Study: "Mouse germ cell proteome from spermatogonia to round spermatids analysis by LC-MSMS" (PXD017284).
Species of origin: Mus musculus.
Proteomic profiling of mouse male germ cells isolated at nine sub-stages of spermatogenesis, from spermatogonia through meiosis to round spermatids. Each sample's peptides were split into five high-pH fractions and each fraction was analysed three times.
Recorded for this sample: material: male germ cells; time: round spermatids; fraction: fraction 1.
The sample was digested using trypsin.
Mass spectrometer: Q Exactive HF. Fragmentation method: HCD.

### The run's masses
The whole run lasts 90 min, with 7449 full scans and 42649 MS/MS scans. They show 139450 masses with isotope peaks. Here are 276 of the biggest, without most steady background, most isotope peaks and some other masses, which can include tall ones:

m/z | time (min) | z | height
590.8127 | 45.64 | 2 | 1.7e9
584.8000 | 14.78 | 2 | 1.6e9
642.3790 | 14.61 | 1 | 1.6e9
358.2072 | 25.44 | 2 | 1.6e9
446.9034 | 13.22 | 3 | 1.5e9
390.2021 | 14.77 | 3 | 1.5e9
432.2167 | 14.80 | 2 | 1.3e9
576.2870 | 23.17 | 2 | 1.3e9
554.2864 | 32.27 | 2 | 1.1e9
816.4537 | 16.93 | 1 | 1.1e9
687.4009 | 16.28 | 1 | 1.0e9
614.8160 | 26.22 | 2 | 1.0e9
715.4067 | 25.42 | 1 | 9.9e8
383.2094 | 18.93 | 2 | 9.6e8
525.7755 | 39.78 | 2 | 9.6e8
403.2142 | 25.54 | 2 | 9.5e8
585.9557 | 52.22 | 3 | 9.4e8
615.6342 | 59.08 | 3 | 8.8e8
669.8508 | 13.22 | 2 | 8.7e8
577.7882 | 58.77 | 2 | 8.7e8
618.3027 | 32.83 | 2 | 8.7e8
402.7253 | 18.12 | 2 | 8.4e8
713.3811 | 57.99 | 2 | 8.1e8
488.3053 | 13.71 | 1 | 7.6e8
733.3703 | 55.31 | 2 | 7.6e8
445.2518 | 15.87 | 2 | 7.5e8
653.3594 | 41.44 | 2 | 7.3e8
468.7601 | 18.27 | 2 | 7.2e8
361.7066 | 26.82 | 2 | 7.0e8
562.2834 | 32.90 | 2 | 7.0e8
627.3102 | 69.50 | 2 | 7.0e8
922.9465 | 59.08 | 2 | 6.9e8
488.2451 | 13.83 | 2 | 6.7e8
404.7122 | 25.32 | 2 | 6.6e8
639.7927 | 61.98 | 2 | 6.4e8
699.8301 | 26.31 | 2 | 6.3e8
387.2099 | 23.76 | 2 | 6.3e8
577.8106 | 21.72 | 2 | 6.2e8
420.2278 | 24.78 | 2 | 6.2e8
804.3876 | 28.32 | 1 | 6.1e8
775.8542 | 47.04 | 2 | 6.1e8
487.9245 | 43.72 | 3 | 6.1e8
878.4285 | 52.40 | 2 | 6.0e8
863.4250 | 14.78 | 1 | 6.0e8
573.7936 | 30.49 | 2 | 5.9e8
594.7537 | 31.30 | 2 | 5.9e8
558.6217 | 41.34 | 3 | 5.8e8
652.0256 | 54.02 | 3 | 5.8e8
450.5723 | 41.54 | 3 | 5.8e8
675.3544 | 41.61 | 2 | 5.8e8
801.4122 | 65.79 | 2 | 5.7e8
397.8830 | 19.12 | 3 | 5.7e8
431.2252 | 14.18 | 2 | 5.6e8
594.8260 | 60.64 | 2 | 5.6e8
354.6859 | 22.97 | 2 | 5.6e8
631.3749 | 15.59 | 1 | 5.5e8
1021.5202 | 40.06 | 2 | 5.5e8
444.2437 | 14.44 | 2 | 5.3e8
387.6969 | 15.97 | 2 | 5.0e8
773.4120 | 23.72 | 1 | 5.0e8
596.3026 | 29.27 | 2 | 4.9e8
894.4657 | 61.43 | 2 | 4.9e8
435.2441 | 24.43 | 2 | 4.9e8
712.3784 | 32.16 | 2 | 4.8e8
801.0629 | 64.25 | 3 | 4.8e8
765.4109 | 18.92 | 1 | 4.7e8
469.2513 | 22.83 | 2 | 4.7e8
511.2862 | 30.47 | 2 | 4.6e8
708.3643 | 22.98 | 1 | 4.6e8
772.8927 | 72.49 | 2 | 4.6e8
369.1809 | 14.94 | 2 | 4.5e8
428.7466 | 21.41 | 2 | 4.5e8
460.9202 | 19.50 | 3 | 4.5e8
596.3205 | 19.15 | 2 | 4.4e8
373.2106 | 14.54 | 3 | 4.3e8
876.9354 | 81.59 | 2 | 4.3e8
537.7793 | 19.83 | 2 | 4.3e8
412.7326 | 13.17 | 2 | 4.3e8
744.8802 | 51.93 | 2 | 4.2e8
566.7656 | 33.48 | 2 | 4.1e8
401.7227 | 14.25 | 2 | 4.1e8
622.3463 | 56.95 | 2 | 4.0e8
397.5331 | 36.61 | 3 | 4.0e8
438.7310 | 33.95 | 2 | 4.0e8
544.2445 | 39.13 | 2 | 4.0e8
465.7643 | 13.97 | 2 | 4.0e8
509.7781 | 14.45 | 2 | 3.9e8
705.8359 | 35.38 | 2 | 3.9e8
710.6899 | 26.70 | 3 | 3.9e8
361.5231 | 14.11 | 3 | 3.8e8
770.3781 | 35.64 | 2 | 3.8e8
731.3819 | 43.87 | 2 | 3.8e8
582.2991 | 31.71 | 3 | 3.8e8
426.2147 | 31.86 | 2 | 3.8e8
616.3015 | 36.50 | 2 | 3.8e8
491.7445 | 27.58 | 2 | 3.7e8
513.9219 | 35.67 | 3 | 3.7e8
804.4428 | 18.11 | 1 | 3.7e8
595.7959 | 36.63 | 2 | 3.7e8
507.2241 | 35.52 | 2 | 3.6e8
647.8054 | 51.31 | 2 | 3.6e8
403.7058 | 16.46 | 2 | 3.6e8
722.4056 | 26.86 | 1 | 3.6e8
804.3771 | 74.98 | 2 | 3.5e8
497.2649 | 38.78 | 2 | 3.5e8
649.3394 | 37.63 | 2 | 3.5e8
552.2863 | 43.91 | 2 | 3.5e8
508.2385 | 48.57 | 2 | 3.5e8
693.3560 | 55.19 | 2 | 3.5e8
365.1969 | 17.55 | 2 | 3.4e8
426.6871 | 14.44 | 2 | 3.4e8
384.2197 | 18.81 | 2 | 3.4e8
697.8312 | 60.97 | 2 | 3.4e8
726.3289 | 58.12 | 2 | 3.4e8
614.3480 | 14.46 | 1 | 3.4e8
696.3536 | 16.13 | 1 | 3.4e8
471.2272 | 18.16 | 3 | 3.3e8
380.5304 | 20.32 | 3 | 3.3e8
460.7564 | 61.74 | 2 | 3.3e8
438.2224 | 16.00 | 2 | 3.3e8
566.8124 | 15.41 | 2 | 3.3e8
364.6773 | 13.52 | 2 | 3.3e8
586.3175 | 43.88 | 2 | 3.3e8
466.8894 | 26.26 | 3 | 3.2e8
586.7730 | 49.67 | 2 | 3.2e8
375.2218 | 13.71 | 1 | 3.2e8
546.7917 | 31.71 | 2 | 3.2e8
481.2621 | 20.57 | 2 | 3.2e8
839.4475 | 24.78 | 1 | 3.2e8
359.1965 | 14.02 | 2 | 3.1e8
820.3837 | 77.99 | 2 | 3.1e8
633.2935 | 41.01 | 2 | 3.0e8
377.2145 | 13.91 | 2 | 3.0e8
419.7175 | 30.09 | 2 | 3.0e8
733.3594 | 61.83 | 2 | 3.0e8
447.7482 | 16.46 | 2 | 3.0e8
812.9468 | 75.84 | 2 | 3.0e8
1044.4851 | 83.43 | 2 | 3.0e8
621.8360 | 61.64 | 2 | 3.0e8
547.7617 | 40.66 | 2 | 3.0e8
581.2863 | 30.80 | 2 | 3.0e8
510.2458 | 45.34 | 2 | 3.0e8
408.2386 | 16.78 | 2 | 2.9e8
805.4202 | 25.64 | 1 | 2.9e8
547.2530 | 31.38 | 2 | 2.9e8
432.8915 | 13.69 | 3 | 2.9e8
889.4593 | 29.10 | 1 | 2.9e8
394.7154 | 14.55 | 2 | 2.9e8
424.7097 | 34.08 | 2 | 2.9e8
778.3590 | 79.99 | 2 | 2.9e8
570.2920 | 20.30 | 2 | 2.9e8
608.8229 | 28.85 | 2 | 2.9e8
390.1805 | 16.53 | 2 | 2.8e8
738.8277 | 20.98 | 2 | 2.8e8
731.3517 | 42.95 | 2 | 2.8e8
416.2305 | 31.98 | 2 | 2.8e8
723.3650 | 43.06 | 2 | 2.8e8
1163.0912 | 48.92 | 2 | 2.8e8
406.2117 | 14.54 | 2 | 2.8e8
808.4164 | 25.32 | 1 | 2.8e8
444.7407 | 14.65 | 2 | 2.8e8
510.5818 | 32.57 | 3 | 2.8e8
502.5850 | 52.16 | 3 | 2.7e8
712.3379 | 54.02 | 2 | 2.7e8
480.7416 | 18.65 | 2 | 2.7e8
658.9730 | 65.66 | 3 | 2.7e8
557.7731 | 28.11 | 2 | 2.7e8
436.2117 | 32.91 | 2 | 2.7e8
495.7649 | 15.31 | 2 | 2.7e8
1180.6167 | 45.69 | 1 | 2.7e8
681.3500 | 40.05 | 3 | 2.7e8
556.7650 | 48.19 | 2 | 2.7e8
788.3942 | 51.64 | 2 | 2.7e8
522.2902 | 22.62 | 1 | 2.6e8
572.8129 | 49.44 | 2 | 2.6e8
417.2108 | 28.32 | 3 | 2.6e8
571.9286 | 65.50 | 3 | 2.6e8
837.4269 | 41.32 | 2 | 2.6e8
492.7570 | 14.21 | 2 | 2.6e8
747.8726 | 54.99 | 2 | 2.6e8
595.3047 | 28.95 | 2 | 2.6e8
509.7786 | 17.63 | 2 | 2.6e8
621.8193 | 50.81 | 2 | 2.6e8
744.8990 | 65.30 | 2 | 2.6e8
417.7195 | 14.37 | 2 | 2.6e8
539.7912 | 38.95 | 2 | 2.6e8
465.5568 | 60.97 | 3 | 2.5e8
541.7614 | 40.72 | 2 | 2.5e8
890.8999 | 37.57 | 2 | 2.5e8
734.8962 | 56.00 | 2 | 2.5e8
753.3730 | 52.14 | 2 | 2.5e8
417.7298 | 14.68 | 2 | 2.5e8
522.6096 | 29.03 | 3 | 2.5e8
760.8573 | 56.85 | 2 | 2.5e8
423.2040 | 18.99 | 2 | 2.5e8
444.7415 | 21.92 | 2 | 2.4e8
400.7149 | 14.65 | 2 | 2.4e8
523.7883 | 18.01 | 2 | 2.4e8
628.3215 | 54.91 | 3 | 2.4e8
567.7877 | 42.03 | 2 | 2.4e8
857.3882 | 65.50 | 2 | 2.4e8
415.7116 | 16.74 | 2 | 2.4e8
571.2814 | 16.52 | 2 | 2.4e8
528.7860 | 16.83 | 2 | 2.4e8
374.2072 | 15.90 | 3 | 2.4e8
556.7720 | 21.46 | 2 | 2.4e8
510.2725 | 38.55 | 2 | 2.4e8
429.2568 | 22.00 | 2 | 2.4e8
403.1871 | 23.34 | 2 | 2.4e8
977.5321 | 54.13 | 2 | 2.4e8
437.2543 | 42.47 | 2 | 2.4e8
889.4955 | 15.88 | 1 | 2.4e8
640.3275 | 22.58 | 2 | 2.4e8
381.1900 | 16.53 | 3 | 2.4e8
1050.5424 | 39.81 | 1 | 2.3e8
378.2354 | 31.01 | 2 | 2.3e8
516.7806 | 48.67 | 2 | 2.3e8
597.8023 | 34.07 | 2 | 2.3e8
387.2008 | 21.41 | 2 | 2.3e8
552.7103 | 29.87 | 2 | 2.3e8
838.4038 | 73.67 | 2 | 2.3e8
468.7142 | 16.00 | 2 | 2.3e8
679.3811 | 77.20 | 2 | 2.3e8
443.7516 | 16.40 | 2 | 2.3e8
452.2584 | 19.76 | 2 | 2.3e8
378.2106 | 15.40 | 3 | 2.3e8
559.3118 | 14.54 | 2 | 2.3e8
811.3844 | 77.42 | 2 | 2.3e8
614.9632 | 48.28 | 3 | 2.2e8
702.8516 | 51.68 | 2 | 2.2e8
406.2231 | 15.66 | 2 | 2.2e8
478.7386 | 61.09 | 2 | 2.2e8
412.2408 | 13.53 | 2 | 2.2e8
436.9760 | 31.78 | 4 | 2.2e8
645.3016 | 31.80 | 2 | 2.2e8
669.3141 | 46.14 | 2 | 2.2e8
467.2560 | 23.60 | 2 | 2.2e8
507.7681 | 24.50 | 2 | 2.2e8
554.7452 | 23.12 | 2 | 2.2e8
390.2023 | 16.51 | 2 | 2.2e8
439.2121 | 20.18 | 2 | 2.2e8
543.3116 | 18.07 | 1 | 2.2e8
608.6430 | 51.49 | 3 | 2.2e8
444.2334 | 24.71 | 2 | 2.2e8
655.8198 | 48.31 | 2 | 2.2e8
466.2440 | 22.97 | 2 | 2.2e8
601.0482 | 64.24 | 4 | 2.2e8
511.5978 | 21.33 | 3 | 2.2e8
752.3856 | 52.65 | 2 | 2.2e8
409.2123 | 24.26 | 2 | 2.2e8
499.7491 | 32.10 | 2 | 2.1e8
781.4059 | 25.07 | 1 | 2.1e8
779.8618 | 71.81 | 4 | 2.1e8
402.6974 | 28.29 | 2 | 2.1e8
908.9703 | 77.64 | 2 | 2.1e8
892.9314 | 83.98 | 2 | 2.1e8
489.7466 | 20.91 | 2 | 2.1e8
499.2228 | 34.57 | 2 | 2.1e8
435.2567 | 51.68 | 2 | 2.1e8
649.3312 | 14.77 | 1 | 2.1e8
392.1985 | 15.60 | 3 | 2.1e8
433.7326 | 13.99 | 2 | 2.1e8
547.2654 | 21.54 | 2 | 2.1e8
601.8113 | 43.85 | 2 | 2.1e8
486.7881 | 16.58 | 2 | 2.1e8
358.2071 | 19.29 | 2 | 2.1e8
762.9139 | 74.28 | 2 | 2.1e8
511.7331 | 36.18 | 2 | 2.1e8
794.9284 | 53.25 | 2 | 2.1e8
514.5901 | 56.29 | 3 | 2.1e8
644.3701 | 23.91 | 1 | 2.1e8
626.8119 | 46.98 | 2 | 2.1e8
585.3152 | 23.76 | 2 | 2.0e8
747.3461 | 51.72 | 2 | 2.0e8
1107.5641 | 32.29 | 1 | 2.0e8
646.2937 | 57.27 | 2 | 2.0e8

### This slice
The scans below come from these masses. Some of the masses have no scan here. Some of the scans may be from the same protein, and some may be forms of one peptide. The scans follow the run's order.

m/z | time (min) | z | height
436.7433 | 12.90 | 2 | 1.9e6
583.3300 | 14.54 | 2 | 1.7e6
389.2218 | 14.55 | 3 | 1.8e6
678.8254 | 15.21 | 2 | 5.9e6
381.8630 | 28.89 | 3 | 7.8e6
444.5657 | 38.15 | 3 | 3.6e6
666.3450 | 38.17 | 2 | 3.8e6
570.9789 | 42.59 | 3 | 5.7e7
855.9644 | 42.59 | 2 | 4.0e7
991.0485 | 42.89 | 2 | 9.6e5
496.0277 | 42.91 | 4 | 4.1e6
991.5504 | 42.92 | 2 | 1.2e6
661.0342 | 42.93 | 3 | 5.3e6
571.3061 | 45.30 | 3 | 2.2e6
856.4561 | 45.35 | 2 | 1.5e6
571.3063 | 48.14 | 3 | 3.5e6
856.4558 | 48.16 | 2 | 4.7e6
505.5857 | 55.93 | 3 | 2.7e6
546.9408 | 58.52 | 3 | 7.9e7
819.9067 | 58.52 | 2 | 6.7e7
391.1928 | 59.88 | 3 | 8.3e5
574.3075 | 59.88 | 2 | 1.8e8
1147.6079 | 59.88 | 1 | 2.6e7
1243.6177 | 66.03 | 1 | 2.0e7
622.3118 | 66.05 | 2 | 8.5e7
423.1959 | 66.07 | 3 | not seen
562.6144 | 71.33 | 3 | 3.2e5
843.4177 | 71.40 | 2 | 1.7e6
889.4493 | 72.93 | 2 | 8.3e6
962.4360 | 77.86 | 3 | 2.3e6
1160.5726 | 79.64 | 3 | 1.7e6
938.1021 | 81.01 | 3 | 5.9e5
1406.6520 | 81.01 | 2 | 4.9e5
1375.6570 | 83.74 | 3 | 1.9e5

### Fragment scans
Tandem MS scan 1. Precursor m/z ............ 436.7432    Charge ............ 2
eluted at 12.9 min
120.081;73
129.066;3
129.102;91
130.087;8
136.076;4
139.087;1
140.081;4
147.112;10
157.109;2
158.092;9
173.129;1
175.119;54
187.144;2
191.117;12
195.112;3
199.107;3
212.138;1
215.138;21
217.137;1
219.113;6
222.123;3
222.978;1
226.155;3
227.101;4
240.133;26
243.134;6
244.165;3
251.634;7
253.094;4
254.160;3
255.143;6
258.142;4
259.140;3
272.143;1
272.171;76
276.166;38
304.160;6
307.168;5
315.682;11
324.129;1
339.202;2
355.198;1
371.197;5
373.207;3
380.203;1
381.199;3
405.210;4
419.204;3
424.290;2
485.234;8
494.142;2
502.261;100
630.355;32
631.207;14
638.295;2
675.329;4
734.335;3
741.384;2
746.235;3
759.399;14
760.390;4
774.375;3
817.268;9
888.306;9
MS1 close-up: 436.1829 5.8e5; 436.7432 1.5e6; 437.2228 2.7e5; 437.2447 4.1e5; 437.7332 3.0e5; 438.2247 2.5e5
Interpretation: LEKPETR, probability 0.99
Source protein: Integrator complex subunit 12 (Ints12, Q9D168)
Peak labels: {"y1": 175.119, "y2": 276.166, "y3": 405.210, "y4": 502.261, "y4++": 251.634, "y5": 630.355, "y5++": 315.682, "y6": 759.399, "y6++": 380.203, "b2": 243.134, "y1-H2O": 157.109, "y1-NH3": 158.092, "y2-NH3": 259.140, "y4-NH3": 485.234, "y5-NH3++": 307.168, "y6-H2O": 741.384, "y6-H2O++": 371.197, "a2": 215.138, "int PE-CO": 199.107, "int KP": 226.155, "int PE": 227.101, "int EK-H2O": 240.133, "int EK": 258.142, "int EKP": 355.198}

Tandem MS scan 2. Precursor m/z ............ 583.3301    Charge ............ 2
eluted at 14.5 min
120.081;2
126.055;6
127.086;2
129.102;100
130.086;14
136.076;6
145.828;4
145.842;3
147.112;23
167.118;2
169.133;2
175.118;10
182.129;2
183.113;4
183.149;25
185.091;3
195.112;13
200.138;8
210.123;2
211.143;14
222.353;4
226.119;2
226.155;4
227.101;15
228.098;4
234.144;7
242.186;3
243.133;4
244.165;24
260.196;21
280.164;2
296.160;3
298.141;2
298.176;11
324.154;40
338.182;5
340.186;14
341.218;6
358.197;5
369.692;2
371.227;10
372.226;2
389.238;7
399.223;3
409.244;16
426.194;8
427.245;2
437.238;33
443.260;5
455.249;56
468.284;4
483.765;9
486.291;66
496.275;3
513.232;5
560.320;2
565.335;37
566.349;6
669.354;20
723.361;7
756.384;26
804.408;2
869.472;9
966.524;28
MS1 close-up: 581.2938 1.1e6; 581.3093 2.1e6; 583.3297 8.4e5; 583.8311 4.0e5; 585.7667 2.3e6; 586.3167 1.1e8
Interpretation: AKPLSPEAQPK, probability 0.99
Source protein: RNA-binding protein 33 (Rbm33, Q9CXK9)
Peak labels: {"y1": 147.112, "y2": 244.165, "y3": 372.226, "y4": 443.260, "y6": 669.354, "y7": 756.384, "y8": 869.472, "y9": 966.524, "y9++": 483.765, "b2": 200.138, "y1-H2O": 129.102, "y1-NH3": 130.086, "y2-H2O": 226.155, "y7-H2O++": 369.692, "b2-H2O": 182.129, "b2-NH3": 183.113, "b3-NH3": 280.164, "int PEA": 298.141, "int PLS": 298.176, "int PEAQ": 426.194}

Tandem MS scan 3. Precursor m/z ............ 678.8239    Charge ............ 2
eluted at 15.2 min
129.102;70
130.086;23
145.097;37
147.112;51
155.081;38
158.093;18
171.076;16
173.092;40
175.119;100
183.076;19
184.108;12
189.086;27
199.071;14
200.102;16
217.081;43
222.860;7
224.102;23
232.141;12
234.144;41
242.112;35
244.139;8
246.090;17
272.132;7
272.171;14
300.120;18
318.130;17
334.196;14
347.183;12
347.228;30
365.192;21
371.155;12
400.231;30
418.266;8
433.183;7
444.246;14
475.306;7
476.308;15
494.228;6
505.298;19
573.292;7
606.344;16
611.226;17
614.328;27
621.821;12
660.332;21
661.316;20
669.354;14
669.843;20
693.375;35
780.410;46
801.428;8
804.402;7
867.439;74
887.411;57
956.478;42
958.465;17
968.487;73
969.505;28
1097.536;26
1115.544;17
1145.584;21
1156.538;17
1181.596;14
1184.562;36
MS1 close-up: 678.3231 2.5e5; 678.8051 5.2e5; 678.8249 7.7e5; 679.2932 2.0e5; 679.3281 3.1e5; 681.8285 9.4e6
Interpretation: ATSETSSSTSASLK, probability 0.99
Source protein: Integrator complex subunit 12 (Ints12, Q9D168)
Peak labels: {"y1": 147.112, "y3": 347.228, "y4": 418.266, "y5": 505.298, "y6": 606.344, "y7": 693.375, "y8": 780.410, "y9": 867.439, "y10": 968.487, "y11": 1097.536, "y12": 1184.562, "b2": 173.092, "y1-H2O": 129.102, "y1-NH3": 130.086, "b2-H2O": 155.081, "b3-H2O": 242.112, "b4-H2O": 371.155, "a2": 145.097, "int TSE-H2O": 300.120, "int TSE": 318.130}

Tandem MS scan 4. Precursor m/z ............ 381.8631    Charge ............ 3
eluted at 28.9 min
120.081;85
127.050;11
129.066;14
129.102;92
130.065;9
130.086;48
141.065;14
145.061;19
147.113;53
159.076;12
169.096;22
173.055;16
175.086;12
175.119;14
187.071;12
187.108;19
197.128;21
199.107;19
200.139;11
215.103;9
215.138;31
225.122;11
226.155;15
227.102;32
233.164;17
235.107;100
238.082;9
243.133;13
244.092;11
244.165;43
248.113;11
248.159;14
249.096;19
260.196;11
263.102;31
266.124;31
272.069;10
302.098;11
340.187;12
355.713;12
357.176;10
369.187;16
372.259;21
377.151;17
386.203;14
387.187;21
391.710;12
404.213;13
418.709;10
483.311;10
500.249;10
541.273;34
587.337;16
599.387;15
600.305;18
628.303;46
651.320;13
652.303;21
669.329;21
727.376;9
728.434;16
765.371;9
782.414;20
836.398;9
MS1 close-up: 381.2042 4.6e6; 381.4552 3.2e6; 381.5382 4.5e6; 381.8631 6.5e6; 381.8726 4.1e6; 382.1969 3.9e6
Interpretation: VDFLQHQEK, probability 0.99
Source protein: RNA-binding protein 26 (Rbm26, Q6NZN0)
Peak labels: {"y1": 147.113, "y3": 404.213, "y4": 541.273, "y5": 669.329, "y6": 782.414, "y6++": 391.710, "b2": 215.103, "y1-H2O": 129.102, "y1-NH3": 130.086, "y3-H2O": 386.203, "y3-NH3": 387.187, "y5-H2O": 651.320, "y5-NH3": 652.303, "a2": 187.108, "Imm-F": 120.081}

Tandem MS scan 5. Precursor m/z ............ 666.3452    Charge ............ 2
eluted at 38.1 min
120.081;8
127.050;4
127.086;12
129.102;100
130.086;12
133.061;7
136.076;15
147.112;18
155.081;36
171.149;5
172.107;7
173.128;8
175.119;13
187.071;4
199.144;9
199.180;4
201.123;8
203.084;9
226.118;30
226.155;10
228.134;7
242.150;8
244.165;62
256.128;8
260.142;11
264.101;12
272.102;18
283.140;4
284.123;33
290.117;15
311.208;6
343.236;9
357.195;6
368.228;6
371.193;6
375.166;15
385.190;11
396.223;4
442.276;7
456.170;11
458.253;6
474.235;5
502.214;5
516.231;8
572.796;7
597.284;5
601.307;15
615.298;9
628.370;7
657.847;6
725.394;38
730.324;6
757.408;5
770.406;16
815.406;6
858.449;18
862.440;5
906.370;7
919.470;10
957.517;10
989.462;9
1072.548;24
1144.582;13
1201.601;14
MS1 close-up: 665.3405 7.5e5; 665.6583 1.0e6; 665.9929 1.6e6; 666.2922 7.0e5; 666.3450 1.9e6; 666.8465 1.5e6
Interpretation: MKDVTEGIDVPK, probability 0.99
Source protein: Integrator complex subunit 12 (Ints12, Q9D168)
Peak labels: {"y1": 147.112, "y2": 244.165, "y3": 343.236, "y4": 458.253, "y6": 628.370, "y7": 757.408, "y8": 858.449, "y9": 957.517, "y10": 1072.548, "b2": 260.142, "b3": 375.166, "b4": 474.235, "b9": 989.462, "y1-H2O": 129.102, "y1-NH3": 130.086, "y2-H2O": 226.155}

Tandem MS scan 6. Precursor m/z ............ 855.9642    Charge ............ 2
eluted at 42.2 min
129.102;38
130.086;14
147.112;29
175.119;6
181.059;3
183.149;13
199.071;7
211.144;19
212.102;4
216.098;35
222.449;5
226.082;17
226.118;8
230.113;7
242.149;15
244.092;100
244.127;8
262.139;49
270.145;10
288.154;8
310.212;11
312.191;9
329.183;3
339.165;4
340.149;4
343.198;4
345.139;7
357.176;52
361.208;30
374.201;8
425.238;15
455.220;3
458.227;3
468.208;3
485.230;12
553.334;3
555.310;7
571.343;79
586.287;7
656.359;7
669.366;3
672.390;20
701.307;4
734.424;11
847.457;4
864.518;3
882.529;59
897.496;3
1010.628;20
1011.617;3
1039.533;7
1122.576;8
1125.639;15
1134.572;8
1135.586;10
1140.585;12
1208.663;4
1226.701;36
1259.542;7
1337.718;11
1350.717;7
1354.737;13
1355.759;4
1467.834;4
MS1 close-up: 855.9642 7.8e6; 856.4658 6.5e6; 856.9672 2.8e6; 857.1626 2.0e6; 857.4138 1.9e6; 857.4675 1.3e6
Interpretation: NELQTDKPITPLVDK, probability 0.99
Source protein: Damage-control phosphatase ARMT1 (Armt1, A6H630)
Peak labels: {"y1": 147.112, "y2": 262.139, "y3": 361.208, "y5": 571.343, "y6": 672.390, "y8": 882.529, "y9": 1010.628, "y10": 1125.639, "y11": 1226.701, "y12": 1354.737, "y13": 1467.834, "y13++": 734.424, "b2": 244.092, "b3": 357.176, "b4": 485.230, "b5": 586.287, "b6": 701.307, "b9": 1039.533, "b10": 1140.585, "b12": 1350.717, "y1-H2O": 129.102, "y1-NH3": 130.086, "y2-H2O": 244.127, "y3-H2O": 343.198, "y5-H2O": 553.334, "y8-H2O": 864.518, "y12-NH3": 1337.718, "y12-NH3++": 669.366, "b2-H2O": 226.082, "b3-H2O": 339.165, "b3-NH3": 340.149, "b4-NH3": 468.208, "b8-NH3++": 455.220, "b10-H2O": 1122.576, "a2": 216.098, "a3": 329.183, "p-NH3++": 847.457, "int PI-CO": 183.149, "int PI": 211.144, "int QT-H2O": 212.102, "int QT": 230.113, "int LQ": 242.149, "int PLV": 310.212, "int PIT": 312.191, "int QTD": 345.139, "int PLVD": 425.238, "int LQTD": 458.227}

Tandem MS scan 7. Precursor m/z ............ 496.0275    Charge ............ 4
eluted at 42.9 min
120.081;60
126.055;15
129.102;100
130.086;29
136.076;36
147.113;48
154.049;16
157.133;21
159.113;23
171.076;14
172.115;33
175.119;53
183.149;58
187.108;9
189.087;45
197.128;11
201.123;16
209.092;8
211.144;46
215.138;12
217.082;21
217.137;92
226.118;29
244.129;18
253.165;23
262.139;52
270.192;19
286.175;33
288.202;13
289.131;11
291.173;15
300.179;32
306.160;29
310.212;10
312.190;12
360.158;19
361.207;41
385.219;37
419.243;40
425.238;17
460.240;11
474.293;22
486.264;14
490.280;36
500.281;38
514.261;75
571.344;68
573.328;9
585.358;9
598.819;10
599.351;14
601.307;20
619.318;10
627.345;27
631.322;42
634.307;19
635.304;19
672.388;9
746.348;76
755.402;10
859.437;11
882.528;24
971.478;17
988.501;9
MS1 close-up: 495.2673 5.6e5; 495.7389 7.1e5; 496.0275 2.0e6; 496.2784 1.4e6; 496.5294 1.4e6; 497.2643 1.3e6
Compared with scan 6, this peptide measures about 270.17 Da heavier. Recurring here: that scan's y1, y2, y3, y5, y6 and y8. Shifted by that mass: that scan's b2 to 514.261 (b4 here), b3 to 627.345 (b5 here), b4 to 755.402 (b6 here), b6 to 971.478 (b8 here).
Interpretation: LRN[+0.9840]ELQTDKPITPLVDK, probability 0.99
Source protein: Damage-control phosphatase ARMT1 (Armt1, A6H630)
Peak labels: {"y1": 147.113, "y2": 262.139, "y3": 361.207, "y4": 474.293, "y5": 571.344, "y5++": 286.175, "y6": 672.388, "y8": 882.528, "b2": 270.192, "b3": 385.219, "b4": 514.261, "b5": 627.345, "b6": 755.402, "b8": 971.478, "b10++": 598.819, "y1-H2O": 129.102, "y1-NH3": 130.086, "y2-H2O": 244.129, "b2-NH3": 253.165, "a4": 486.264, "a5": 599.351, "int PLV": 310.212, "int PIT": 312.190, "int PLVD": 425.238}

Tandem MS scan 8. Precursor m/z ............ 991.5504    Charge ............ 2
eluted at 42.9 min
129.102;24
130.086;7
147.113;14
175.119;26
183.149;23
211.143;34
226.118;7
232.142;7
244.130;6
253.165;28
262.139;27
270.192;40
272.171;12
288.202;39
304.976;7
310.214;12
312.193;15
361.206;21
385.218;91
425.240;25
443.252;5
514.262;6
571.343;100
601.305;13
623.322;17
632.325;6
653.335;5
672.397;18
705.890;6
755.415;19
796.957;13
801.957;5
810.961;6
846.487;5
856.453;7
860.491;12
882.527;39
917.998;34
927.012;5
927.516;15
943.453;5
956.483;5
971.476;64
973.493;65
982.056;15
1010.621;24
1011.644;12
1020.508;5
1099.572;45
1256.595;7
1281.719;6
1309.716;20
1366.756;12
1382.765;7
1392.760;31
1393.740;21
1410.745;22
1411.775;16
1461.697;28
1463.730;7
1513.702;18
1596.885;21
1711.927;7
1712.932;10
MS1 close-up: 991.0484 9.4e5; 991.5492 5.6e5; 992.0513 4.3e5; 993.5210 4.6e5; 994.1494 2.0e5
Interpretation: LRN[+0.9840]ELQTDKPITPLVDK selected as M+1, probability 0.90
Source protein: Damage-control phosphatase ARMT1 (Armt1, A6H630)
Peak labels: {"y1": 147.113, "y2": 262.139, "y3": 361.206, "y5": 571.343, "y6": 672.397, "y8": 882.527, "y9": 1010.621, "y14": 1596.885, "y15": 1711.927, "b2": 270.192, "b3": 385.218, "b4": 514.262, "b7": 856.453, "b8": 971.476, "b9": 1099.572, "b11": 1309.716, "b12": 1410.745, "b12++": 705.890, "b14++": 810.961, "b15++": 860.491, "b16++": 917.998, "y1-H2O": 129.102, "y1-NH3": 130.086, "y2-H2O": 244.130, "b2-NH3": 253.165, "b12-H2O": 1392.760, "b12-NH3": 1393.740, "b14-H2O++": 801.957, "a11": 1281.719, "a12": 1382.765, "p-H2O++": 982.056, "int PI-CO": 183.149, "int PI": 211.143, "int PLV": 310.214, "int PIT": 312.193, "int PLVD": 425.240, "y15 isotope": 1712.932}

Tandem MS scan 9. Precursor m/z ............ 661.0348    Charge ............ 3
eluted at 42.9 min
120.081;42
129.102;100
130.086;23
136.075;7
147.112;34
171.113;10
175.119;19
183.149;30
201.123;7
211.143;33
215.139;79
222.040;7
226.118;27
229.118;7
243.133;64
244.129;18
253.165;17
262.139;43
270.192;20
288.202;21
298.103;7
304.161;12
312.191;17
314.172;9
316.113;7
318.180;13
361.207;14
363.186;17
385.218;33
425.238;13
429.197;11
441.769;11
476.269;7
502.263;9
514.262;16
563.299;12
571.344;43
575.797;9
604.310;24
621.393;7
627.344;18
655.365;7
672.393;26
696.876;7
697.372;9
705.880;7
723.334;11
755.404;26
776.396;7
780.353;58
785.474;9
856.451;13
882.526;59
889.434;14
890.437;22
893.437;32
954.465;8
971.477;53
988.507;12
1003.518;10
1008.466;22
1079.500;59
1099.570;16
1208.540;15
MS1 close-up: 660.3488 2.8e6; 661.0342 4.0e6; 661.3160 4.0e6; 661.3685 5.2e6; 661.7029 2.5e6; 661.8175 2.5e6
Same neutral mass as scan 7, at another charge and at about the same time. Recurring here: that scan's b6, b8, y1, y2, y3, y5, y6 and y8.
Interpretation: LRN[+0.9840]ELQTDKPITPLVDK, probability 0.99
Source protein: Damage-control phosphatase ARMT1 (Armt1, A6H630)
Peak labels: {"y1": 147.112, "y2": 262.139, "y3": 361.207, "y5": 571.344, "y6": 672.393, "y7": 785.474, "y8": 882.526, "y8++": 441.769, "b2": 270.192, "b3": 385.218, "b4": 514.262, "b5": 627.344, "b5++": 314.172, "b6": 755.404, "b7": 856.451, "b8": 971.477, "b9": 1099.570, "b12++": 705.880, "y1-H2O": 129.102, "y1-NH3": 130.086, "y2-H2O": 244.129, "b2-NH3": 253.165, "b12-H2O++": 696.876, "b12-NH3++": 697.372, "int PIT": 312.191, "int PLVD": 425.238, "int PITPLV": 621.393}

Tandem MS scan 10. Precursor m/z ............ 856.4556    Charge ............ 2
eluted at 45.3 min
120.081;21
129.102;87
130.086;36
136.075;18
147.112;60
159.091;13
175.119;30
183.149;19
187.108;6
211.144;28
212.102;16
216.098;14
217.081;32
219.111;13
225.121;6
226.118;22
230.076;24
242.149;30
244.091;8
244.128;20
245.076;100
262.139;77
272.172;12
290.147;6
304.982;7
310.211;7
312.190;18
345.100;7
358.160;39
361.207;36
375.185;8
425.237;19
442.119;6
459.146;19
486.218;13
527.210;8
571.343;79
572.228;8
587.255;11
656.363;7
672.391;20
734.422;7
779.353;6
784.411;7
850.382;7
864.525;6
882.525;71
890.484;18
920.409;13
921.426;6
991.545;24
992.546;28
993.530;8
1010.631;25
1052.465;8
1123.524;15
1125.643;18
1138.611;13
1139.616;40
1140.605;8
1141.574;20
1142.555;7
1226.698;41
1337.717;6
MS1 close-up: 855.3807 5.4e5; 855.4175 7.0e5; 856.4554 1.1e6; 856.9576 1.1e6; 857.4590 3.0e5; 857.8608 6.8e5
Relative to scan 6, the neutral mass is about 0.98 Da heavier. Recurring here: that scan's y2, y3, y5, y6, y8, y10, y11 and y13++. Shifted by that mass: scan 6's b2 to 245.076, b3 to 358.160, b4 to 486.218, b10 to 1141.574.
Interpretation: N[+0.9840]ELQTDKPITPLVDK, probability 0.98
Source protein: Damage-control phosphatase ARMT1 (Armt1, A6H630)
Peak labels: {"y1": 147.112, "y2": 262.139, "y3": 361.207, "y5": 571.343, "y6": 672.391, "y8": 882.525, "y10": 1125.643, "y11": 1226.698, "y13++": 734.422, "b2": 245.076, "b3": 358.160, "b4": 486.218, "b10": 1141.574, "y1-H2O": 129.102, "y1-NH3": 130.086, "y2-H2O": 244.128, "y12-NH3": 1337.717, "a2": 217.081, "int PI-CO": 183.149, "int PI": 211.144, "int LQ": 242.149, "int PLV": 310.211, "int PIT": 312.190, "int PLVD": 425.237}

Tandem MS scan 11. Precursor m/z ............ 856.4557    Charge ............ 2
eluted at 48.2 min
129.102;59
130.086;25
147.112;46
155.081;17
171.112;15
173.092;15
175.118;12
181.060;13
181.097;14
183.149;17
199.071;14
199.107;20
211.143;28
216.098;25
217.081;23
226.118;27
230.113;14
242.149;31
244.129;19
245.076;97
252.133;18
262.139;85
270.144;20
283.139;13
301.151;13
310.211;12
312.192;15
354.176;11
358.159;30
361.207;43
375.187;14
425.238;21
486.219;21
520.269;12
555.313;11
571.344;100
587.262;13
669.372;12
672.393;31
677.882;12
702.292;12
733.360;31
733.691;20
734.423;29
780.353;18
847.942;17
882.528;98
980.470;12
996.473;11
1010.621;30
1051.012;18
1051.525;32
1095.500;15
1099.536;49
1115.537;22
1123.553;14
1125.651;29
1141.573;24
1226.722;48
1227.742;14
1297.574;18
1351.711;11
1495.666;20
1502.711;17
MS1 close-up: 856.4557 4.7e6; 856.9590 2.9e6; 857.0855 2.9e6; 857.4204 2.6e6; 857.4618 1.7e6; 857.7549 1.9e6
The same precursor as scan 10, but 3 min later. Shared peaks include scan 10's y1, y2, y3, y5, y6, y8, y10 and y13++.
Interpretation: N[+0.9840]ELQTDKPITPLVDK, probability 0.99
Source protein: Damage-control phosphatase ARMT1 (Armt1, A6H630)
Peak labels: {"y1": 147.112, "y2": 262.139, "y3": 361.207, "y5": 571.344, "y6": 672.393, "y8": 882.528, "y9": 1010.621, "y10": 1125.651, "y12++": 677.882, "y13++": 734.423, "b2": 245.076, "b3": 358.159, "b4": 486.219, "b5": 587.262, "b6": 702.292, "b10": 1141.573, "b12": 1351.711, "y1-H2O": 129.102, "y1-NH3": 130.086, "y2-H2O": 244.129, "y12-NH3++": 669.372, "b10-H2O": 1123.553, "a2": 217.081, "p-NH3++": 847.942, "int TP-CO": 171.112, "int TP-H2O": 181.097, "int PI-CO": 183.149, "int TP": 199.107, "int PI": 211.143, "int QT": 230.113, "int LQ": 242.149, "int PLV": 310.211, "int PIT": 312.192, "int PLVD": 425.238}

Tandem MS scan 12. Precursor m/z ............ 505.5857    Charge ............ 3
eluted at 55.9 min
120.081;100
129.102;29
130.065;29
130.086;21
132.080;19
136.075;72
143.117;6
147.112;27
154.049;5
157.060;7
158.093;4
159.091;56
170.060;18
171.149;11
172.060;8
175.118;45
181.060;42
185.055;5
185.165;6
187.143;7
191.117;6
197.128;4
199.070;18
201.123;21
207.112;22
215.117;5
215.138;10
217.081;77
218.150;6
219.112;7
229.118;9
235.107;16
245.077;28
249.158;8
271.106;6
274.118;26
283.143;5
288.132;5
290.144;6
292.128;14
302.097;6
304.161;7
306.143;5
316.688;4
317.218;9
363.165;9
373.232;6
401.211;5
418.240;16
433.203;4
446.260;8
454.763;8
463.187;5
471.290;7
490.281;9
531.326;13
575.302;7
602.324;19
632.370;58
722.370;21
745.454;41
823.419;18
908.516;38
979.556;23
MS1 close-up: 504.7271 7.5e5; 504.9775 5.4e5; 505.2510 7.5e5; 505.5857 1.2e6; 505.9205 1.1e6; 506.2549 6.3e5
Interpretation: DEGSFAYLTIKDR, probability 0.99
Source protein: Damage-control phosphatase ARMT1 (Armt1, A6H630)
Peak labels: {"y1": 175.118, "y2": 290.144, "y3": 418.240, "y4": 531.326, "y5": 632.370, "y5++": 316.688, "y6": 745.454, "y6++": 373.232, "y7": 908.516, "y7++": 454.763, "y8": 979.556, "y8++": 490.281, "b2": 245.077, "b3": 302.097, "y1-NH3": 158.093, "y3-NH3": 401.211, "a2": 217.081, "int LT-CO": 187.143, "int FA-CO": 191.117, "int LT-H2O": 197.128, "int SF-CO": 207.112, "int LT": 215.138, "int FA": 219.112, "int SF": 235.107, "int GSF-H2O": 274.118, "int SFA-H2O": 288.132, "int GSF": 292.128, "int SFA": 306.143, "int GSFA": 363.165, "Imm-F": 120.081, "Imm-Y": 136.075}

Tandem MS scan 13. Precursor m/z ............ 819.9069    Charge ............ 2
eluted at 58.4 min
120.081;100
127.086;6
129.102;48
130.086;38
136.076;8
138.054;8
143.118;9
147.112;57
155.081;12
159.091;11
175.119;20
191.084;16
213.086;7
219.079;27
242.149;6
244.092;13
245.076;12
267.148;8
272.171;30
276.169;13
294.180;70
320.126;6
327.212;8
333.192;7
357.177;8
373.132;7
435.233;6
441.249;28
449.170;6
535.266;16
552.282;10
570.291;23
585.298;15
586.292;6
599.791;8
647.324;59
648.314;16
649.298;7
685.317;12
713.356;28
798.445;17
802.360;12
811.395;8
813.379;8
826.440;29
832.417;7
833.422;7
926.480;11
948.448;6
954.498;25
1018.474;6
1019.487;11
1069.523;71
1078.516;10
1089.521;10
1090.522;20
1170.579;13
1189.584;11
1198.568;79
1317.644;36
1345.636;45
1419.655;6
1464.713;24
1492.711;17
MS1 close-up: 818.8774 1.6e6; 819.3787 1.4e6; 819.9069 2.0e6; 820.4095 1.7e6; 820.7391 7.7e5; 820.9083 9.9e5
Interpretation: GLREEQIQDEFFK, probability 0.99
Source protein: Damage-control phosphatase ARMT1 (Armt1, A6H630)
Peak labels: {"y1": 147.112, "y2": 294.180, "y3": 441.249, "y4": 570.291, "y5": 685.317, "y6": 813.379, "b3": 327.212, "b5": 585.298, "b6": 713.356, "b7": 826.440, "b8": 954.498, "b9": 1069.523, "b9++": 535.266, "b10": 1198.568, "b10++": 599.791, "b11": 1345.636, "b12": 1492.711, "y1-H2O": 129.102, "y1-NH3": 130.086, "y2-H2O": 276.169, "y4-H2O": 552.282, "a2": 143.118, "a7": 798.445, "a10": 1170.579, "a11": 1317.644, "a12": 1464.713, "p-NH3++": 811.395, "int QI": 242.149, "int QD": 244.092, "int DE": 245.076, "int IQD": 357.177, "int QDE": 373.132, "Imm-F": 120.081}

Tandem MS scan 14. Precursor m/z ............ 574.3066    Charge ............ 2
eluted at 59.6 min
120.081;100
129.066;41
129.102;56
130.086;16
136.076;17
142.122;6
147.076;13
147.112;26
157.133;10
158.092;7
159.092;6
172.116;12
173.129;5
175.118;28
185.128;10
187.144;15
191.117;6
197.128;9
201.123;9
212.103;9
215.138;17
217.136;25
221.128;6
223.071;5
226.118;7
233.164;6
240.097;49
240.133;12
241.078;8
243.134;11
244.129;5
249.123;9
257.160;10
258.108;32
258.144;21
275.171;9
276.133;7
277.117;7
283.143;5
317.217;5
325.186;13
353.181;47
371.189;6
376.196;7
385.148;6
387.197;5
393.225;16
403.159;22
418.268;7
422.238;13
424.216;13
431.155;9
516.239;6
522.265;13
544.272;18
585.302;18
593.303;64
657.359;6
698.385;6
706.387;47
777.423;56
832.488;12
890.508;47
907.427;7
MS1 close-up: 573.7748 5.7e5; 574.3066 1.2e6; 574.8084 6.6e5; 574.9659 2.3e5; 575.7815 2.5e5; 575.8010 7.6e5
Interpretation: EQLAIAEFAR, probability 0.99
Source protein: T-complex protein 1 subunit alpha (Tcp1, P11983)
Peak labels: {"y1": 175.118, "y3": 393.225, "y4": 522.265, "y5": 593.303, "y6": 706.387, "y7": 777.423, "y8": 890.508, "b2": 258.108, "b3": 371.189, "y1-NH3": 158.092, "y3-NH3": 376.196, "b2-H2O": 240.097, "b2-NH3": 241.078, "b3-H2O": 353.181, "b4-H2O": 424.216, "int LA-CO": 157.133, "int LA": 185.128, "int EF-CO": 249.123, "int EF": 277.117, "Imm-F": 120.081}

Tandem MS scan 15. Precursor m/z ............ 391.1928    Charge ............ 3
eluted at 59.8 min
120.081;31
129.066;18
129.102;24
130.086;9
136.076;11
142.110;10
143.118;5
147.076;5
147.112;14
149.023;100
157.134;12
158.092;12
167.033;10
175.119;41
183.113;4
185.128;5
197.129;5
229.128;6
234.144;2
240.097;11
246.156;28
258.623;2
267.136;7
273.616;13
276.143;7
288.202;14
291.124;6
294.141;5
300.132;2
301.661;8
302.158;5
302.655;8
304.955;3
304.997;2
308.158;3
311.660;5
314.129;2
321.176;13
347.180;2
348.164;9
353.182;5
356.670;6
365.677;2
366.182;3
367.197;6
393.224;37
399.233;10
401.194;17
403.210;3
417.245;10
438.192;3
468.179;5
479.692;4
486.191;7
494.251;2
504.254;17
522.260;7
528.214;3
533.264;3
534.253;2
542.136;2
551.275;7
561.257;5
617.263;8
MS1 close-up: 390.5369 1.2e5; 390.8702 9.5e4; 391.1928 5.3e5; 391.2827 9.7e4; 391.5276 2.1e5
Relative to scan 14, this peptide measures about 23.96 Da heavier. Shared peaks include scan 14's y1 and y3. Moved by the same mass: that scan's y5 to 617.263.
Interpretation: EQLAIAEFAR plus an aluminium ion in place of three protons (+23.958 Da), site not determined, probability 0.90
Source protein: T-complex protein 1 subunit alpha (Tcp1, P11983)
Peak labels: {"y1": 175.119, "y2": 246.156, "y3": 393.224, "y4++": 273.616, "y5": 617.263, "y6++": 365.677, "y7++": 401.194, "y1-NH3": 158.092, "y2-NH3": 229.128, "y4-H2O": 528.214, "y5-H2O++": 300.132, "y6-H2O++": 356.670, "b2-H2O": 240.097, "b3-H2O": 353.182, "Imm-F": 120.081}

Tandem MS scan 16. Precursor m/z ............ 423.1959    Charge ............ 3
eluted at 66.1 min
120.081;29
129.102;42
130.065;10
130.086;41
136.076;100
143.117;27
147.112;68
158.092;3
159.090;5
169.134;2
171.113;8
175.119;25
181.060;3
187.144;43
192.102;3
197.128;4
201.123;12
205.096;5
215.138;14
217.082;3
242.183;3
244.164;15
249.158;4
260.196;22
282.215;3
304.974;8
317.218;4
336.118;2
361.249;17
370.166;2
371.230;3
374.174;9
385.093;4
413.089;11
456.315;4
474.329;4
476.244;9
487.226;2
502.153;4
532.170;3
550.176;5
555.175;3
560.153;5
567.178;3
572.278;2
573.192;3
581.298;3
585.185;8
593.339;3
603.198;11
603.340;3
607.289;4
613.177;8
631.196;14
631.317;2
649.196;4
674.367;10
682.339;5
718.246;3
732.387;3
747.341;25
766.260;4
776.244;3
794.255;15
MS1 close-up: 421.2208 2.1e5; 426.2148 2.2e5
Interpretation: DEGSFAYLTIK and an aluminium ion in place of three protons (+23.958 Da), position not fixed by the fragments, probability 0.90
Source protein: Damage-control phosphatase ARMT1 (Armt1, A6H630)
Peak labels: {"y1": 147.112, "y2": 260.196, "y4": 474.329, "b4": 413.089, "b5": 560.153, "b6": 631.196, "b7": 794.255, "y1-H2O": 129.102, "y1-NH3": 130.086, "y4-H2O": 456.315, "b6-H2O": 613.177, "b7-H2O": 776.244, "a4": 385.093, "a6": 603.198, "a7": 766.260, "int LT-CO": 187.144, "int LT-H2O": 197.128, "int LT": 215.138, "Imm-F": 120.081, "Imm-Y": 136.076}

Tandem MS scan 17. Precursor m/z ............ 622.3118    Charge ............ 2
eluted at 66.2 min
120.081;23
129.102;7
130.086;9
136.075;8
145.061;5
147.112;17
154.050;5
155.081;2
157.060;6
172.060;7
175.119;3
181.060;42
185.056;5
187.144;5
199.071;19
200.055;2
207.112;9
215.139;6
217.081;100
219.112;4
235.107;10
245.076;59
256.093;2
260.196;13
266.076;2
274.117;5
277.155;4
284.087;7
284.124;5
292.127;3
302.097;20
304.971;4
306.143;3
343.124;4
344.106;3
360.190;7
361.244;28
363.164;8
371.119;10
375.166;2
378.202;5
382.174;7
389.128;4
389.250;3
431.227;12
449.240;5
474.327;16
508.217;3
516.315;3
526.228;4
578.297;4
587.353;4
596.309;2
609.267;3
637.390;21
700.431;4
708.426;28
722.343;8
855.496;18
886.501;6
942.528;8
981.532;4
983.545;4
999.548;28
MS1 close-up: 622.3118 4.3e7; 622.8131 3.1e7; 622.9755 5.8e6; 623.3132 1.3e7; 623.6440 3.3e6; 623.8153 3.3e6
Relative to scan 16, the neutral mass is about 23.96 Da lighter. Shared peaks include that scan's y1, y2 and y4. Shifted by that mass: scan 16's b4 to 389.128.
Interpretation: DEGSFAYLTIK, probability 0.99
Source protein: Damage-control phosphatase ARMT1 (Armt1, A6H630)
Peak labels: {"y1": 147.112, "y2": 260.196, "y3": 361.244, "y4": 474.327, "y5": 637.390, "y6": 708.426, "y7": 855.496, "y8": 942.528, "y9": 999.548, "b2": 245.076, "b3": 302.097, "b4": 389.128, "y1-H2O": 129.102, "y1-NH3": 130.086, "y9-H2O": 981.532, "b3-H2O": 284.087, "b4-H2O": 371.119, "a2": 217.081, "int LT-CO": 187.144, "int SF-CO": 207.112, "int LT": 215.139, "int FA": 219.112, "int SF": 235.107, "int GSF-H2O": 274.117, "int YL": 277.155, "int GSF": 292.127, "int SFA": 306.143, "int YLT-H2O": 360.190, "int GSFA": 363.164, "int YLT": 378.202, "int FAY": 382.174, "int AYLT": 449.240, "Imm-F": 120.081, "Imm-Y": 136.075}
Likely co-fragmented peptide: GSDHSASLEPGELAELVR, 3+, precursor 622.98. Ions: b2 145.061, y1 175.119, y4 516.315, y5 587.353, y6 700.431, y8 886.501, y9 983.545

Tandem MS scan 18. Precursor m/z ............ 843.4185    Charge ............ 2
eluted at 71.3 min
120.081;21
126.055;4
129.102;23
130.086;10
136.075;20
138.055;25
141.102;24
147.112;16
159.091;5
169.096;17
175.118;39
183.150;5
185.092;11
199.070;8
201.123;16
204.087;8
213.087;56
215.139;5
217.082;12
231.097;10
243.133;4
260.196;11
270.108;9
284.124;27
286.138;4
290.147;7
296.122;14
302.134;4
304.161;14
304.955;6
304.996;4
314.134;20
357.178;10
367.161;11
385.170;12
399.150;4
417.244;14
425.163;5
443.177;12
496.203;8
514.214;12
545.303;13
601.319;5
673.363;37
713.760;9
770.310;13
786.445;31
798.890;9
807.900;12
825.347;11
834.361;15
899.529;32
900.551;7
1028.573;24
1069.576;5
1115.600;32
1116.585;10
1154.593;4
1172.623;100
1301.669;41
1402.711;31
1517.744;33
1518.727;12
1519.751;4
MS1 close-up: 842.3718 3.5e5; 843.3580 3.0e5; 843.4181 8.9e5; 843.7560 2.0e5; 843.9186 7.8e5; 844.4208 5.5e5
Interpretation: APDTEGSELLQQLER, probability 0.99
Source protein: Cytosolic iron-sulfur assembly component 3 (Ciao3, Q7TMW6)
Peak labels: {"y1": 175.118, "y2": 304.161, "y3": 417.244, "y4": 545.303, "y5": 673.363, "y6": 786.445, "y7": 899.529, "y8": 1028.573, "y9": 1115.600, "y10": 1172.623, "y11": 1301.669, "y12": 1402.711, "y13": 1517.744, "y14++": 807.900, "b2": 169.096, "b3": 284.124, "b4": 385.170, "b5": 514.214, "y14-H2O++": 798.890, "b4-H2O": 367.161, "b5-H2O": 496.203, "a2": 141.102, "a4": 357.178, "int PD-CO": 185.092, "int DT-H2O": 199.070, "int PD": 213.087, "int EL-CO": 215.139, "int DT": 217.082, "int TE": 231.097, "int EL": 243.133, "int PDT-H2O": 296.122, "int PDT": 314.134, "int PDTE": 443.177}

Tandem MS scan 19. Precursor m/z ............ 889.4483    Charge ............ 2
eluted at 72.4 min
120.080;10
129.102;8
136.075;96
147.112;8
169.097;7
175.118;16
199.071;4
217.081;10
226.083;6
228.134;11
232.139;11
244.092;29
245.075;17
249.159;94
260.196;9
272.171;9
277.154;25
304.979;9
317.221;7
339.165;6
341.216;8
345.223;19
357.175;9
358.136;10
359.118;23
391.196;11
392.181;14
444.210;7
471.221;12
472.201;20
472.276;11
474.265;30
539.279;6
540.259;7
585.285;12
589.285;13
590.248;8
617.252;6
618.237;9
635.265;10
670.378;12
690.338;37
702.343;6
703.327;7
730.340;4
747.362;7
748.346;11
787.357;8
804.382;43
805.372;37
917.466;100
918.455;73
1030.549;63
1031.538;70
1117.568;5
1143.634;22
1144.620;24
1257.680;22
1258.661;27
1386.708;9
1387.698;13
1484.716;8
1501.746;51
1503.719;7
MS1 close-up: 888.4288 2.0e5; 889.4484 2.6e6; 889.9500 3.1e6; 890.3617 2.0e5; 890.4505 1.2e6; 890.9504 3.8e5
Interpretation: YINEN[+0.9840]LIINTDELGR, probability 0.70; else YIN[+0.9840]ENLIINTDELGR, probability 0.25
These differ only in where the modification sits.
Source protein: T-complex protein 1 subunit alpha (Tcp1, P11983)
Peak labels (first sequence): {"y1": 175.118, "y2": 232.139, "y3": 345.223, "y4": 474.265, "y6": 690.338, "y7": 804.382, "y8": 917.466, "y9": 1030.549, "y10": 1143.634, "y11": 1258.661, "y12": 1387.698, "y13": 1501.746, "b2": 277.154, "b3": 391.196, "b5": 635.265, "b6": 748.346, "y7-NH3": 787.357, "y13-NH3": 1484.716, "b5-H2O": 617.252, "b5-NH3": 618.237, "b6-H2O": 730.340, "a2": 249.159, "int TD-H2O": 199.071, "int TD": 217.081, "int NE-H2O": 226.083, "int IN": 228.134, "int NE": 244.092, "int EN[+0.9840]": 245.075, "int INE-H2O": 339.165, "int IIN": 341.216, "int INE": 357.175, "int NEN[+0.9840]": 359.118, "int INTD": 444.210, "int INEN[+0.9840]": 472.201, "Imm-Y": 136.075}

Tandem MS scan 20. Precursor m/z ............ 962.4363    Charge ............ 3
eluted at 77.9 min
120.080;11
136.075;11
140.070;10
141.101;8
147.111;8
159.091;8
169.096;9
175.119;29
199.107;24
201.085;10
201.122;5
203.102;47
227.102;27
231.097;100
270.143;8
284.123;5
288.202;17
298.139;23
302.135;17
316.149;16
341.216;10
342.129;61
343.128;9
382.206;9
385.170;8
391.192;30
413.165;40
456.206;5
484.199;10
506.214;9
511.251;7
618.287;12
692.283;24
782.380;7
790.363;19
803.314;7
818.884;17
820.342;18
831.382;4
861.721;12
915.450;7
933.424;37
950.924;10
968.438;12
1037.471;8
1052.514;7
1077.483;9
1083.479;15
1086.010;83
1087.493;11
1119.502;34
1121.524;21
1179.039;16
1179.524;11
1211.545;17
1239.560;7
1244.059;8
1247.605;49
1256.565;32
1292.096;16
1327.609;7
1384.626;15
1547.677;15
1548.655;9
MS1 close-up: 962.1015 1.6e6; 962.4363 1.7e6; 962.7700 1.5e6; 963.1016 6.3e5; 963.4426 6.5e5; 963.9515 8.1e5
Interpretation: TEAPEDAPGVQELYQHWLQGEDSER selected as M+1, probability 0.99
Source protein: Cytosolic iron-sulfur assembly component 3 (Ciao3, Q7TMW6)
Peak labels: {"y1": 175.119, "y3": 391.192, "y4": 506.214, "y6": 692.283, "y7": 820.342, "y8": 933.424, "y9": 1119.502, "y10": 1256.565, "y11": 1384.626, "y12": 1547.677, "y17++": 1037.471, "y18++": 1086.010, "y19++": 1121.524, "y20++": 1179.039, "y22++": 1292.096, "y23++": 1327.609, "b2": 231.097, "b3": 302.135, "y7-NH3": 803.314, "y15-NH3++": 950.924, "b3-H2O": 284.123, "b11-H2O": 1077.483, "a2": 203.102, "int AP-CO": 141.101, "int AP": 169.096, "int PE-CO": 199.107, "int EA": 201.085, "int PE": 227.102, "int EAP": 298.139, "int PED": 342.129, "int PGVQ": 382.206, "int APED": 413.165, "int PGVQE": 511.251, "Imm-Y": 136.075, "Imm-W": 159.091}

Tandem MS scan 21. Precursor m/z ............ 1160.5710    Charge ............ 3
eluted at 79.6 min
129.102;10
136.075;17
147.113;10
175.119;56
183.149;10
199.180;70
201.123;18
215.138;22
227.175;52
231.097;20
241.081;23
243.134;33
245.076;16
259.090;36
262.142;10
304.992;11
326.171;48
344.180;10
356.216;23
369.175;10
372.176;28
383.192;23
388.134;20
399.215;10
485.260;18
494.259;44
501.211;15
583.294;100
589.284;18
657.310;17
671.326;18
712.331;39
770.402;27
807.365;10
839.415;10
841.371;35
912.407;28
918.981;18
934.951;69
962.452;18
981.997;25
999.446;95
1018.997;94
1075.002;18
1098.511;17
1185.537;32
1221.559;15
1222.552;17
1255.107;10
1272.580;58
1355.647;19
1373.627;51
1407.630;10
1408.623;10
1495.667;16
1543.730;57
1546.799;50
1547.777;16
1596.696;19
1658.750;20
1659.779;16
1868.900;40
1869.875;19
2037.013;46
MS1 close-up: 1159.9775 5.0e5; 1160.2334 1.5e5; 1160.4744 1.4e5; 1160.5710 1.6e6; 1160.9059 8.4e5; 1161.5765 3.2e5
Interpretation: LLEEEGVSLTELEPAPLDGLTSSVSAEEPSSHR selected as M+1, probability 0.99
Source protein: Cytosolic iron-sulfur assembly component 3 (Ciao3, Q7TMW6)
Peak labels: {"y1": 175.119, "y3": 399.215, "y5": 583.294, "y6": 712.331, "y7": 841.371, "y8": 912.407, "y9": 999.446, "y10": 1098.511, "y11": 1185.537, "y12": 1272.580, "y13": 1373.627, "y15": 1543.730, "y16": 1658.750, "y18": 1868.900, "y18++": 934.951, "y20": 2037.013, "y20++": 1018.997, "y24++": 1255.107, "b2": 227.175, "b3": 356.216, "b4": 485.260, "b6": 671.326, "b7": 770.402, "y21-NH3++": 1075.002, "b8-H2O": 839.415, "a2": 199.180, "int SL": 201.123, "int LT": 215.138, "int TE": 231.097, "int EE-H2O": 241.081, "int LE": 243.134, "int EE": 259.090, "int PLD": 326.171, "int LTE": 344.180, "int LEE": 372.176, "int PLDG": 383.192, "int EEE": 388.134, "int PAPLD": 494.259}

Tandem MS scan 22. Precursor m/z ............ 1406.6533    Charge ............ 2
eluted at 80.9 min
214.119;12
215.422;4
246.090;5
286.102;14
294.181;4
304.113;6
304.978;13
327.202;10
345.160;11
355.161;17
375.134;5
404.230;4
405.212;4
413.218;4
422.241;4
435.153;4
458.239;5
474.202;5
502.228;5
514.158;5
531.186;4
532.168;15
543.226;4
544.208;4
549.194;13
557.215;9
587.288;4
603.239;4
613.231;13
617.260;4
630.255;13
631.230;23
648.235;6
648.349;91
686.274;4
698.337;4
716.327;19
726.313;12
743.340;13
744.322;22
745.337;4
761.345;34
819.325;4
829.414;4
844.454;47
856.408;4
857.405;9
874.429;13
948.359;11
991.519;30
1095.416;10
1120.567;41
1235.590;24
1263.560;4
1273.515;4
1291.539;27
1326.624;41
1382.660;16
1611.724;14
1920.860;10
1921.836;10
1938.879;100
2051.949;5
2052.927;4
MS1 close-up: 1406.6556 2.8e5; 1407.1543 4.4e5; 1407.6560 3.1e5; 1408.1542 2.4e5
Interpretation: SSEMNVLIPTEGGDFN[+0.9840]EFPVPEQFK, probability 0.99
Source protein: Adenylyl cyclase-associated protein 1 (Cap1, P40124)
Peak labels: {"y2": 294.181, "y3": 422.241, "y7": 844.454, "y8": 991.519, "y9": 1120.567, "y10": 1235.590, "y11": 1382.660, "y14": 1611.724, "y17": 1938.879, "y18": 2051.949, "b3": 304.113, "b4": 435.153, "b5": 549.194, "b7": 761.345, "b8": 874.429, "y3-H2O": 404.230, "y3-NH3": 405.212, "y17-H2O": 1920.860, "y17-NH3": 1921.836, "b3-H2O": 286.102, "b5-H2O": 531.186, "b5-NH3": 532.168, "b6-H2O": 630.255, "b6-NH3": 631.230, "b7-H2O": 743.340, "b7-NH3": 744.322, "b8-H2O": 856.408, "b8-NH3": 857.405, "int NV": 214.119, "int MN": 246.090, "int NVL": 327.202, "int MNV": 345.160, "int PEQ": 355.161, "int EMN": 375.134, "int MNVL": 458.239, "int EMNV": 474.202, "int PEQF": 502.228, "int PTEGGD": 557.215}

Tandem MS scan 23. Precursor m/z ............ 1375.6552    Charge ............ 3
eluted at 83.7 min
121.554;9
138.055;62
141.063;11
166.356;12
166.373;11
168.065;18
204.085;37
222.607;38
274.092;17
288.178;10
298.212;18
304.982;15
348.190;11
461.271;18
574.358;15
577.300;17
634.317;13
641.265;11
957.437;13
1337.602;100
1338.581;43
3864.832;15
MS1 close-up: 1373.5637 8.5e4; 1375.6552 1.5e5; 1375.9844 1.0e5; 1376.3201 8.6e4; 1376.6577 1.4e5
Interpretation: ALLYLPIAPEVEDPEENPYGPPPDAVPSSLMDEGASSEK selected as M+1, probability 0.60; else other, probability 0.40
Source protein: Retinoblastoma-binding protein 5 (Rbbp5, Q8BX09), if the peptide is right
Peak labels: {"y13": 1337.602, "y19++": 957.437, "b3": 298.212, "b4": 461.271, "b5": 574.358, "int PPPDAV": 577.300}

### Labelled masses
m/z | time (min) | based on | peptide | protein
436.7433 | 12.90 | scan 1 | LEKPETR | Ints12
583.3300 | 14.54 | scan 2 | AKPLSPEAQPK | Rbm33
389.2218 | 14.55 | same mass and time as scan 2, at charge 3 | AKPLSPEAQPK | Rbm33
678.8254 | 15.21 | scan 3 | ATSETSSSTSASLK | Ints12
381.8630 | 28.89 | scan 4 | VDFLQHQEK | Rbm26
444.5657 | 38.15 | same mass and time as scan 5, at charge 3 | MKDVTEGIDVPK | Ints12
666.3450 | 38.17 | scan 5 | MKDVTEGIDVPK | Ints12
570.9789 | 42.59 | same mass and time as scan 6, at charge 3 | NELQTDKPITPLVDK | Armt1
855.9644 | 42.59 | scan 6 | NELQTDKPITPLVDK | Armt1
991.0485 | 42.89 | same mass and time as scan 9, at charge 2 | LRN[+0.9840]ELQTDKPITPLVDK | Armt1
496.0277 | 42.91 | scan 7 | LRN[+0.9840]ELQTDKPITPLVDK | Armt1
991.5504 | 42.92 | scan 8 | LRN[+0.9840]ELQTDKPITPLVDK selected as M+1 | Armt1
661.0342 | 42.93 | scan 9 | LRN[+0.9840]ELQTDKPITPLVDK | Armt1
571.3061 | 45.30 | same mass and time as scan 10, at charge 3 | N[+0.9840]ELQTDKPITPLVDK | Armt1
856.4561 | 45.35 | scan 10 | N[+0.9840]ELQTDKPITPLVDK | Armt1
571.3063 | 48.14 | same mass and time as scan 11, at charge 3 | N[+0.9840]ELQTDKPITPLVDK | Armt1
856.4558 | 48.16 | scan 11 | N[+0.9840]ELQTDKPITPLVDK | Armt1
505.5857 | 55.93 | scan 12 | DEGSFAYLTIKDR | Armt1
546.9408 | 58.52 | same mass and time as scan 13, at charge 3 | GLREEQIQDEFFK | Armt1
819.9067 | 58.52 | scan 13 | GLREEQIQDEFFK | Armt1
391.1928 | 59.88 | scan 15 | EQLAIAEFAR, carrying an aluminium ion in place of three protons (+23.958 Da) at an undetermined site | Tcp1
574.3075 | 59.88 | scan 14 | EQLAIAEFAR | Tcp1
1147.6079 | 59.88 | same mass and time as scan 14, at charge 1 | EQLAIAEFAR | Tcp1
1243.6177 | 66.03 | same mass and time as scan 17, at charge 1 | DEGSFAYLTIK | Armt1
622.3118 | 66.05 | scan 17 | DEGSFAYLTIK | Armt1
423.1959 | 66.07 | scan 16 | DEGSFAYLTIK plus an aluminium ion in place of three protons (+23.958 Da), site not determined | Armt1
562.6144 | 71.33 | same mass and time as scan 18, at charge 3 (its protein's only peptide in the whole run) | APDTEGSELLQQLER | Ciao3 (rests on one peptide)
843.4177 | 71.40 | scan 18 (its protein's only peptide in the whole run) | APDTEGSELLQQLER | Ciao3 (rests on one peptide)
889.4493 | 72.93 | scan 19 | YINEN[+0.9840]LIINTDELGR (site uncertain) | Tcp1
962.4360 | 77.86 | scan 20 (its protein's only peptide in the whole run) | TEAPEDAPGVQELYQHWLQGEDSER selected as M+1 | Ciao3 (rests on one peptide)
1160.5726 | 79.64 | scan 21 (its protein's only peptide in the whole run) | LLEEEGVSLTELEPAPLDGLTSSVSAEEPSSHR selected as M+1 | Ciao3 (rests on one peptide)
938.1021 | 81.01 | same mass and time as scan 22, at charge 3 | SSEMNVLIPTEGGDFN[+0.9840]EFPVPEQFK | Cap1
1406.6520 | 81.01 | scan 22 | SSEMNVLIPTEGGDFN[+0.9840]EFPVPEQFK | Cap1
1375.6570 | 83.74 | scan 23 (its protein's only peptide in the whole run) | ALLYLPIAPEVEDPEENPYGPPPDAVPSSLMDEGASSEK selected as M+1 (uncertain) | Rbbp5, if the peptide is right (rests on one peptide)

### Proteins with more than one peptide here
- Scans 1, 3 and 5: 3 peptides of Integrator complex subunit 12 (Ints12, Q9D168). These scans cover residues 104-115, 119-125 and 419-432 of its 461 residues.
- Scans 6, 7, 8, 9, 10, 11, 12, 13, 16 and 17: 5 peptides of Damage-control phosphatase ARMT1 (Armt1, A6H630). These scans cover residues 12-24, 65-81 and 170-182 of its 439 residues.
- Scans 14, 15 and 19: 2 peptides of T-complex protein 1 subunit alpha (Tcp1, P11983). These scans cover residues 131-145 and 434-443 of its 556 residues.
- Scans 18, 20 and 21: 3 peptides of Cytosolic iron-sulfur assembly component 3 (Ciao3, Q7TMW6). These scans cover residues 280-312, 408-422 and 429-453 of its 476 residues.